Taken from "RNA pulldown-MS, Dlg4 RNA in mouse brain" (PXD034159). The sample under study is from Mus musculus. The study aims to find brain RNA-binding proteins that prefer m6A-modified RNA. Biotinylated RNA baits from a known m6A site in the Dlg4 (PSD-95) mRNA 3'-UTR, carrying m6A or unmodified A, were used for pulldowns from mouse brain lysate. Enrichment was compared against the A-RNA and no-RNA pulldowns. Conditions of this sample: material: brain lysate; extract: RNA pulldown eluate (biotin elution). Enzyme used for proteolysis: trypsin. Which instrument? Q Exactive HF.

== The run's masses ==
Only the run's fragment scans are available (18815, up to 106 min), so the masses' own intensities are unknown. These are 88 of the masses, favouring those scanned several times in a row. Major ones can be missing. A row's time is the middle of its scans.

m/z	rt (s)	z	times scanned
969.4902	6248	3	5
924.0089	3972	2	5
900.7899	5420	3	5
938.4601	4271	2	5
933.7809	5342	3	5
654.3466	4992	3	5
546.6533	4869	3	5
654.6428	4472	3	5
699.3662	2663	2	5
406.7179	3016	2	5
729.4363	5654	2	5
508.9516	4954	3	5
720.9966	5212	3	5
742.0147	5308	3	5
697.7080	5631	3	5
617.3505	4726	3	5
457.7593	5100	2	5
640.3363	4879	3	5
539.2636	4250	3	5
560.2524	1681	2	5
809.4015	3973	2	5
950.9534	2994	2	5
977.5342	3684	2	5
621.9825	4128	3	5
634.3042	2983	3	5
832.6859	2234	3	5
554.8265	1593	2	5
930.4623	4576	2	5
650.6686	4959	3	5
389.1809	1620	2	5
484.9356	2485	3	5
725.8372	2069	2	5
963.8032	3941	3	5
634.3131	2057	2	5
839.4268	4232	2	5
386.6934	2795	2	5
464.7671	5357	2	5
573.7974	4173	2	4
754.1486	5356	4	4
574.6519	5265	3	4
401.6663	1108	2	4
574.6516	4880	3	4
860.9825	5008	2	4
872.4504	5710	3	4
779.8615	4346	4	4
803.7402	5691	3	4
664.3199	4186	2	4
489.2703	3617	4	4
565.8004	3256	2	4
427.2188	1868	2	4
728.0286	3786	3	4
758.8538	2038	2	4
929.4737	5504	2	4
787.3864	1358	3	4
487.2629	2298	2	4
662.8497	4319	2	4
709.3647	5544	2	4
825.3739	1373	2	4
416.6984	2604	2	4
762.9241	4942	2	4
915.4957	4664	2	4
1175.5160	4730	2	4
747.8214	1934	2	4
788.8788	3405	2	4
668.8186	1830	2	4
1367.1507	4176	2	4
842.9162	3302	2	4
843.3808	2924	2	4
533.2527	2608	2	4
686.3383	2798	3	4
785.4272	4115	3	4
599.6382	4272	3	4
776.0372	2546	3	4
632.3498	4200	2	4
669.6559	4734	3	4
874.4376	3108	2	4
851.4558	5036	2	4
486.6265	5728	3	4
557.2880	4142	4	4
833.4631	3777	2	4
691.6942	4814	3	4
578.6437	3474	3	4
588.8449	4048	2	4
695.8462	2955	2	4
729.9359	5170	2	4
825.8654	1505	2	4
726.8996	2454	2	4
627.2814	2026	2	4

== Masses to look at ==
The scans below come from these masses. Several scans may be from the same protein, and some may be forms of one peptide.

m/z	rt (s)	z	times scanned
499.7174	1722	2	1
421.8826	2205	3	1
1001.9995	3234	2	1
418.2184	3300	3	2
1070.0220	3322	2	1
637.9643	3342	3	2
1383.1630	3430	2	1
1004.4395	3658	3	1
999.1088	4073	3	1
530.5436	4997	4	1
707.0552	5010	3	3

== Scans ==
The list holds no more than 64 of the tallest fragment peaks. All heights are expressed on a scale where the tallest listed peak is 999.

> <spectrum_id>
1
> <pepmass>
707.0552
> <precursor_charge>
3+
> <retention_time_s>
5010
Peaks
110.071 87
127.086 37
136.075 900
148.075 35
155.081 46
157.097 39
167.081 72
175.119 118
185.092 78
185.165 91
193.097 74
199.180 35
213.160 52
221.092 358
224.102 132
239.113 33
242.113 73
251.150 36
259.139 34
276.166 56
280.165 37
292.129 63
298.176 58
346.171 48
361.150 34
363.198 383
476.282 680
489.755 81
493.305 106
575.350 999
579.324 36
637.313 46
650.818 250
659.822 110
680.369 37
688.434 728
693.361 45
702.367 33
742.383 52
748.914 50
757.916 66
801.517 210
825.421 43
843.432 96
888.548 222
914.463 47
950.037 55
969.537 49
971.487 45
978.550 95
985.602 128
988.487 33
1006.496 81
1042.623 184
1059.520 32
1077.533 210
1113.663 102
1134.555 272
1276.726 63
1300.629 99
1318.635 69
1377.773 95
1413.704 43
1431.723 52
ID: YGASLLHTYAGPSLLVLSTR
Confidence in the match: high
Matched peaks: 110.071 H immonium, 127.086 int GP-CO, 136.075 Y immonium, 155.081 int GP, 157.097 int PS-CO, 167.081 int PS-H2O, 175.119 y1+, 185.092 int PS, 185.165 int LV-CO, 193.097 a2+, 213.160 int LV, 221.092 b2+, 224.102 int GPS-H2O, 239.113 int HT, 242.113 int GPS, 251.150 int LH, 259.139 y2-NH3+, 276.166 y2+, 280.165 int PSL-H2O, 292.129 b3+, 298.176 int PSL, 346.171 y3-NH3+, 361.150 b4-H2O+, 363.198 y3+, 476.282 y4+, 493.305 y9++, 575.350 y5+, 650.818 b13-H2O++, 659.822 b13++, 688.434 y6+, 742.383 b7+, 748.914 y14-H2O++, 757.916 y14++, 801.517 y7+, 825.421 b8-H2O+, 843.432 b8+, 888.548 y8+, 950.037 y18++, 969.537 y19-H2O++, 978.550 y19++, 985.602 y9+, 988.487 b9-H2O+, 1006.496 b9+, 1042.623 y10+, 1059.520 b10-H2O+, 1077.533 b10+, 1113.663 y11+, 1134.555 b11+, 1276.726 y12+, 1300.629 b13-H2O+, 1318.635 b13+, 1377.773 y13+, 1413.704 b14-H2O+, 1431.723 b14+

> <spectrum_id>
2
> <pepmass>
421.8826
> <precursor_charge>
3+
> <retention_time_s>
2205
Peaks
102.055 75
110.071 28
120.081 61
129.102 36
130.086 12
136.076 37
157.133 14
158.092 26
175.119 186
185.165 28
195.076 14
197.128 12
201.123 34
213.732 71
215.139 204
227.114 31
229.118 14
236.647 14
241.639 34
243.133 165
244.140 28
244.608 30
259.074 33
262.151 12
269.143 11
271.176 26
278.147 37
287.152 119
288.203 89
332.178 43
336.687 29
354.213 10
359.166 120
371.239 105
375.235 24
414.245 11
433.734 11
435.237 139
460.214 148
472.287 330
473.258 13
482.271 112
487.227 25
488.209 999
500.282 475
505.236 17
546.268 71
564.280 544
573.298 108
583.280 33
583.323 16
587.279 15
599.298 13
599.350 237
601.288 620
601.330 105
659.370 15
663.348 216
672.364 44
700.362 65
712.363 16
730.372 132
ID: SRDEIVEM[+15.9949]IR
Confidence in the match: high
Matched peaks: 102.055 E immonium, 158.092 y1-NH3+, 175.119 y1+, 201.123 int VE-CO, 215.139 int EI-CO, 227.114 b2-NH3+, 229.118 int VE, 243.133 int EI, 244.140 b2+, 244.608 b4++, 271.176 y2-NH3+, 288.203 y2+, 332.178 y5++, 359.166 b3+, 371.239 y3-CH4SO+, 435.237 y3+, 460.214 a4+, 488.209 b4+, 500.282 y4-CH4SO+, 546.268 y4-H2O+, 564.280 y4+, 573.298 a5+, 583.280 b5-H2O+, 599.350 y5-CH4SO+, 601.288 b5+, 663.348 y5+, 672.364 a6+, 700.362 b6+

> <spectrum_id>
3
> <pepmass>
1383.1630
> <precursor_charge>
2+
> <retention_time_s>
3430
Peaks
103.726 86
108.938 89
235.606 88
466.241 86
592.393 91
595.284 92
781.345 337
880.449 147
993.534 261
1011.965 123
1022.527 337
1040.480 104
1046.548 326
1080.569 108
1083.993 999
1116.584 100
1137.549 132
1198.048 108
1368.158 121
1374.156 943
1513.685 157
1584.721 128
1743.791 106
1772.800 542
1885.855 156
ID: GSIILDSGHLSTASSSDDLKGEEGSFR
Confidence in the match: high
Matched peaks: 466.241 y4+, 595.284 y5+, 781.345 y7+, 880.449 b9+, 993.534 b10+, 1011.965 y19++, 1022.527 y9+, 1040.480 y20++, 1080.569 b11+, 1083.993 y21++, 1137.549 y10+, 1198.048 y23++, 1374.156 p-H2O++, 1513.685 y14+, 1584.721 y15+, 1743.791 b18+, 1772.800 y17+, 1885.855 y18+

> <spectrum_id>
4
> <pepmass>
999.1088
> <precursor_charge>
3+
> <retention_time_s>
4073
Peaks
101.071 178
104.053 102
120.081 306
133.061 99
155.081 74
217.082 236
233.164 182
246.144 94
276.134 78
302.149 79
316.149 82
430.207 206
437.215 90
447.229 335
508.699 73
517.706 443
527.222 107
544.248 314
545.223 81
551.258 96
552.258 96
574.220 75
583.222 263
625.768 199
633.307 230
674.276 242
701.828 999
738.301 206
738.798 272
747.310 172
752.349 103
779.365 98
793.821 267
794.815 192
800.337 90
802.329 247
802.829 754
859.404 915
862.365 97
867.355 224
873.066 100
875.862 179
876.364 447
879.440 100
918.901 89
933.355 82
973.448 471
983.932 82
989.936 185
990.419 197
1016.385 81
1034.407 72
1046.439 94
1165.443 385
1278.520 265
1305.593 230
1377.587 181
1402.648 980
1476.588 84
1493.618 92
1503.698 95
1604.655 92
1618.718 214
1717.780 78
ID: SSQHSLC[+57.0215]SM[+15.9949]MIVDTPGFQNPEWGGSAR
Confidence in the match: high
Matched peaks: 101.071 Q immonium, 104.053 M immonium, 120.081 F immonium, 155.081 int PG, 217.082 int DT, 276.134 int FQ, 302.149 int PGF, 316.149 int VDT, 430.207 y8++, 447.229 y5+, 508.699 b9-H2O++, 517.706 b9++, 527.222 b5+, 544.248 int PGFQN, 551.258 y10++, 574.220 b10-H2O++, 583.222 b10++, 633.307 y6+, 701.828 y13++, 738.301 b13-NH3++, 738.798 b13-NH3++ iso1, 752.349 y14++, 800.337 b7+, 859.404 y8+, 973.448 y9+, 1016.385 b9-H2O+, 1034.407 b9+, 1165.443 b10+, 1278.520 b11+, 1305.593 y12+, 1377.587 b12+, 1402.648 y13+, 1503.698 y14+, 1618.718 y15+, 1717.780 y16+

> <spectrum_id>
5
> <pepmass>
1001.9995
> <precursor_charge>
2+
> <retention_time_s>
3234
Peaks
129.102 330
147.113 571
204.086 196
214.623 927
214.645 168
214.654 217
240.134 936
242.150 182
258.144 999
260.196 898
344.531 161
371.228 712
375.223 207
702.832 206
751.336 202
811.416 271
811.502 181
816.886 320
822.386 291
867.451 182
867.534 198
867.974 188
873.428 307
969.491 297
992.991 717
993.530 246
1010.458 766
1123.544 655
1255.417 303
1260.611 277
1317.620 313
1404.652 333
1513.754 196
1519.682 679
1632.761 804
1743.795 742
Relative to scan 3, this peptide measures about 762.33 Da lighter. Recurring here: scan 3's b10+ and b18+. Moved by the same mass: that scan's y9+ to 260.196 (y2+ here), y10+ to 375.223 (y3+ here), y15+ to 822.386 (y8+ here), y17+ to 1010.458 (y10+ here), y18+ to 1123.544 (y11+ here).
ID: GSIILDSGHLSTASSSDDLK
Confidence in the match: high
Matched peaks: 129.102 y1-H2O+, 147.113 y1+, 240.134 b3-H2O+, 258.144 b3+, 260.196 y2+, 371.228 b4+, 375.223 y3+, 702.832 y14++, 751.336 y7+, 816.886 y16++, 822.386 y8+, 873.428 y17++, 992.991 p-H2O++, 993.530 b10+, 1010.458 y10+, 1123.544 y11+, 1260.611 y12+, 1317.620 y13+, 1404.652 y14+, 1513.754 b16+, 1519.682 y15+, 1632.761 y16+, 1743.795 b18+

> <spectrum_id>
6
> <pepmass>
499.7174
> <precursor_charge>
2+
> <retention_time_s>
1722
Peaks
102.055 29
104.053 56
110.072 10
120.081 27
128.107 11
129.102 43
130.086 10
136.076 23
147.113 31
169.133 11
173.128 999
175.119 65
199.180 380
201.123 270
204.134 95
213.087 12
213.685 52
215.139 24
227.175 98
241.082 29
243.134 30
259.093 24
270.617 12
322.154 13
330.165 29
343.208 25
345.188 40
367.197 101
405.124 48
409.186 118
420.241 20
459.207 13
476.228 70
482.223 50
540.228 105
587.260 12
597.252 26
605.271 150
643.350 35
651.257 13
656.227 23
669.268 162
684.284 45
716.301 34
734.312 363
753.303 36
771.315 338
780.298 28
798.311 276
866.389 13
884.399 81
ID: SLEEMSM[+15.9949]R
Confidence in the match: high
Matched peaks: 102.055 E immonium, 104.053 M immonium, 173.128 a2+, 175.119 y1+, 201.123 b2+, 215.139 int LE-CO, 241.082 int EE-H2O, 243.134 int LE, 259.093 int EE, 270.617 y4++, 322.154 y2+, 330.165 b3+, 345.188 y3-CH4SO+, 409.186 y3+, 459.207 b4+, 476.228 y4-CH4SO+, 540.228 y4+, 605.271 y5-CH4SO+, 651.257 y5-H2O+, 669.268 y5+, 734.312 y6-CH4SO+, 780.298 y6-H2O+, 798.311 y6+

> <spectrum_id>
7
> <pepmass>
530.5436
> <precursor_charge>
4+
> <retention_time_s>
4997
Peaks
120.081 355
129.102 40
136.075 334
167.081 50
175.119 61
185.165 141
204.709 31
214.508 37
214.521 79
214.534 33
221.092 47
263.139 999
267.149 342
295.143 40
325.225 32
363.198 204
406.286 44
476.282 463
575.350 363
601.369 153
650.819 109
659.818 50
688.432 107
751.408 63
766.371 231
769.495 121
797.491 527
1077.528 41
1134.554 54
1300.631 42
Same neutral mass as scan 1, at another charge and at about the same time. Shared peaks include scan 1's b10+, b11+, b13++, y1+, y3+, y4+, y5+ and y6+.
ID: YGASLLHTYAGPSLLVLSTR
Confidence in the match: fairly high
Matched peaks: 136.075 Y immonium, 175.119 y1+, 221.092 b2+, 363.198 y3+, 476.282 y4+, 575.350 y5+, 650.819 b13-H2O++, 659.818 b13++, 688.432 y6+, 1077.528 b10+, 1134.554 b11+, 1300.631 b13-H2O+

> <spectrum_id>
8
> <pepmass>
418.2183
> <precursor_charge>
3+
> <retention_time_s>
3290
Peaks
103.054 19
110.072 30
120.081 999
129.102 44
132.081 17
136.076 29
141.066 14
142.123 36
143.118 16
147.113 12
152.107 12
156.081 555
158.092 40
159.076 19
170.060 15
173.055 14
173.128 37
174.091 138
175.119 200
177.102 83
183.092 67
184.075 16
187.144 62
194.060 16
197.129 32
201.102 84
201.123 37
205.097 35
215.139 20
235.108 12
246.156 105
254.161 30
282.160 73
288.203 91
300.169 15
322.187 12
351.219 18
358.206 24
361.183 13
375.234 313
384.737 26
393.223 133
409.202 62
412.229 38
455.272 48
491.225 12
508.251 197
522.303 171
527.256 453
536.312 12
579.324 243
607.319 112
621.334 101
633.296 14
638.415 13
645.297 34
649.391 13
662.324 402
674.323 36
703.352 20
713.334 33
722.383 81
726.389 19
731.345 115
ID: RPTGDFGFSLR
Confidence in the match: high
Matched peaks: 120.081 F immonium, 141.066 int TG-H2O, 158.092 y1-NH3+, 159.076 int TG, 173.055 int GD, 173.128 int SL-CO, 175.119 y1+, 177.102 int FG-CO, 201.123 int SL, 205.097 int FG, 235.108 int FS, 254.161 b2+, 288.203 y2+, 358.206 y3-NH3+, 375.234 y3+, 412.229 b4+, 522.303 y4+, 527.256 b5+, 579.324 y5+, 674.323 b6+, 703.352 a7+, 713.334 b7-H2O+, 726.389 y6+, 731.345 b7+

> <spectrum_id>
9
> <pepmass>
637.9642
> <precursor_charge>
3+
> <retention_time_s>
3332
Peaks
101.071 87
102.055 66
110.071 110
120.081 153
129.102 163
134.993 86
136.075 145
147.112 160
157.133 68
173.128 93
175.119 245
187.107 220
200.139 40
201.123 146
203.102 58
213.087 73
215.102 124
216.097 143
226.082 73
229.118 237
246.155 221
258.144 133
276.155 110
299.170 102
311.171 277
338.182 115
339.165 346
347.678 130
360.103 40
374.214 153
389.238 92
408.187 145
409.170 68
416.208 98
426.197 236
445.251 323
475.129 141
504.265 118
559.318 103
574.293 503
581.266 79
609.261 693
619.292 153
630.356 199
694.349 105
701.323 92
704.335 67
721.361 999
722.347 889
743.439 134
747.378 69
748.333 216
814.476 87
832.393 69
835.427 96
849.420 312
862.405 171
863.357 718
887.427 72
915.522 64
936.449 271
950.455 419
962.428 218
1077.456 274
ID: LDHDGAILDVDEDDIEK
Confidence in the match: high
Matched peaks: 102.055 E immonium, 110.071 H immonium, 129.102 y1-H2O+, 147.112 y1+, 201.123 a2+, 229.118 b2+, 258.144 y2-H2O+, 276.155 y2+, 338.182 a3+, 360.103 int DED, 389.238 y3+, 475.129 int DEDD, 504.265 y4+, 581.266 a6+, 609.261 b6+, 619.292 y5+, 694.349 a7+, 704.335 b7-H2O+, 722.347 b7+, 748.333 y6+, 835.427 b8+, 863.357 y7+, 950.455 b9+, 962.428 y8+, 1077.456 y9+

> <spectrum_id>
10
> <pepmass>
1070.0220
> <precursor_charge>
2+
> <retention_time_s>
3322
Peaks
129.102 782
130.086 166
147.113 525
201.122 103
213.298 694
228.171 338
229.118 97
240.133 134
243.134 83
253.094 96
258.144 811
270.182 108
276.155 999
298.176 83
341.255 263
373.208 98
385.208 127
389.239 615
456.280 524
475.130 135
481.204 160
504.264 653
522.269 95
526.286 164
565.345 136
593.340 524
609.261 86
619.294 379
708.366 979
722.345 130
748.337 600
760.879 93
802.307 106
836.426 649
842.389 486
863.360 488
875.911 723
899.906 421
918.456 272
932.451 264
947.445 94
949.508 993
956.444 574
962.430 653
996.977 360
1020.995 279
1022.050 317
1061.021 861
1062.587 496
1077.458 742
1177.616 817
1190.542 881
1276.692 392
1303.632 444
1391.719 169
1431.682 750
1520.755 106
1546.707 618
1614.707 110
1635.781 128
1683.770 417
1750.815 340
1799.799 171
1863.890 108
Against scan 9, the neutral mass is about 227.16 Da heavier. Recurring here: that scan's y2+, y3+, y4+, y5+, y6+, y7+, y8+ and y9+. Moved by the same mass: that scan's b2+ to 456.280 (b4+ here), b6+ to 836.426 (b8+ here), b7+ to 949.508 (b9+ here), b8+ to 1062.587 (b10+ here), b9+ to 1177.616 (b11+ here).
ID: VKLDHDGAILDVDEDDIEK
Confidence in the match: high
Matched peaks: 129.102 y1-H2O+, 130.086 y1-NH3+, 147.113 y1+, 201.122 int LD-CO, 228.171 b2+, 229.118 int LD, 243.134 int IE, 253.094 int DH, 258.144 y2-H2O+, 276.155 y2+, 341.255 b3+, 389.239 y3+, 456.280 b4+, 475.130 int DEDD, 481.204 int LDHD, 504.264 y4+, 565.345 a5+, 593.340 b5+, 619.294 y5+, 708.366 b6+, 748.337 y6+, 760.879 b14++, 836.426 b8+, 842.389 y15++, 863.360 y7+, 875.911 b16++, 899.906 y16++, 932.451 b17++, 947.445 y17-H2O++, 949.508 b9+, 956.444 y17++, 962.430 y8+, 996.977 b18++, 1061.021 p-H2O++, 1062.587 b10+, 1077.458 y9+, 1177.616 b11+, 1190.542 y10+, 1276.692 b12+, 1303.632 y11+, 1391.719 b13+, 1431.682 y13+, 1520.755 b14+, 1546.707 y14+, 1635.781 b15+, 1683.770 y15+, 1750.815 b16+, 1863.890 b17+

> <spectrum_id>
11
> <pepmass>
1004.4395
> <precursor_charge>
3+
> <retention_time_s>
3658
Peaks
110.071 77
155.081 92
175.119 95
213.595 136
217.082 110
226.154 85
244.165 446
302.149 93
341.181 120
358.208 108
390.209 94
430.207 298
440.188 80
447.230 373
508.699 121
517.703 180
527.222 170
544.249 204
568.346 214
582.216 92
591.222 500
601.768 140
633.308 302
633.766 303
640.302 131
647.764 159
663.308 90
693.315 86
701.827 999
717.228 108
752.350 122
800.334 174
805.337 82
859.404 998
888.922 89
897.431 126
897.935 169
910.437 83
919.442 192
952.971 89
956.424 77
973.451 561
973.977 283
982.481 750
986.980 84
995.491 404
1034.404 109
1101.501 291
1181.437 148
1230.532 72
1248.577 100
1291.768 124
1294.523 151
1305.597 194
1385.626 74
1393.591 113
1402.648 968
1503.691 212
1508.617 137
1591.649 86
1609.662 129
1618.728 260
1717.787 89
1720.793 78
Compared with scan 4, this peptide measures about 15.99 Da heavier. Shared peaks include scan 4's y9+, y12+, y13+, y13++, y14+, y14++, y15+ and y16+. Moved by the same mass, divided by the ion's charge: scan 4's b10+ to 1181.437, b10++ to 591.222, b11+ to 1294.523, b12+ to 1393.591.
ID: SSQHSLC[+57.0215]SM[+15.9949]M[+15.9949]IVDTPGFQNPEWGGSAR
Confidence in the match: high
Matched peaks: 110.071 H immonium, 155.081 int PG, 175.119 y1+, 217.082 int DT, 302.149 int PGF, 390.209 y4+, 430.207 y8++, 440.188 b4+, 447.230 y5+, 508.699 b9-H2O++, 517.703 b9++, 527.222 b5+, 544.249 int PGFQN, 582.216 b10-H2O++, 591.222 b10++, 633.308 y6+, 640.302 b6+, 647.764 b11++, 693.315 y13-NH3++, 701.827 y13++, 752.350 y14++, 800.334 b7+, 805.337 b14++, 859.404 y8+, 956.424 y9-NH3+, 973.451 y9+, 1034.404 b9+, 1101.501 y10+, 1181.437 b10+, 1248.577 y11+, 1294.523 b11+, 1305.597 y12+, 1385.626 y13-NH3+, 1393.591 b12+, 1402.648 y13+, 1503.691 y14+, 1508.617 b13+, 1591.649 b14-H2O+, 1609.662 b14+, 1618.728 y15+, 1717.787 y16+

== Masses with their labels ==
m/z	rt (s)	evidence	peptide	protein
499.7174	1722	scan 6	SLEEMSM[+15.9949]R	Myo18a
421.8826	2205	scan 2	SRDEIVEM[+15.9949]IR	Myo18a
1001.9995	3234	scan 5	GSIILDSGHLSTASSSDDLK	Myo18a
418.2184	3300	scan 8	RPTGDFGFSLR	Myo18a
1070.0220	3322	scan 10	VKLDHDGAILDVDEDDIEK	Myo18a
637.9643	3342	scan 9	LDHDGAILDVDEDDIEK	Myo18a
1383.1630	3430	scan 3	GSIILDSGHLSTASSSDDLKGEEGSFR	Myo18a
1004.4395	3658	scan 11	SSQHSLC[+57.0215]SM[+15.9949]M[+15.9949]IVDTPGFQNPEWGGSAR	Myo18a
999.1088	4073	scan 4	SSQHSLC[+57.0215]SM[+15.9949]MIVDTPGFQNPEWGGSAR	Myo18a
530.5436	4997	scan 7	YGASLLHTYAGPSLLVLSTR	Myo18a
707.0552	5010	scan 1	YGASLLHTYAGPSLLVLSTR	Myo18a

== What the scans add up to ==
- Scans 1, 2, 3, 4, 5, 6, 7, 8, 9, 10 and 11: 9 peptides of Unconventional myosin-XVIIIa (Myo18a, Q9JMH9). These scans cover residues 35-42, 88-114, 226-236, 288-297, 380-398, 429-448 and 775-801 of its 2050 residues.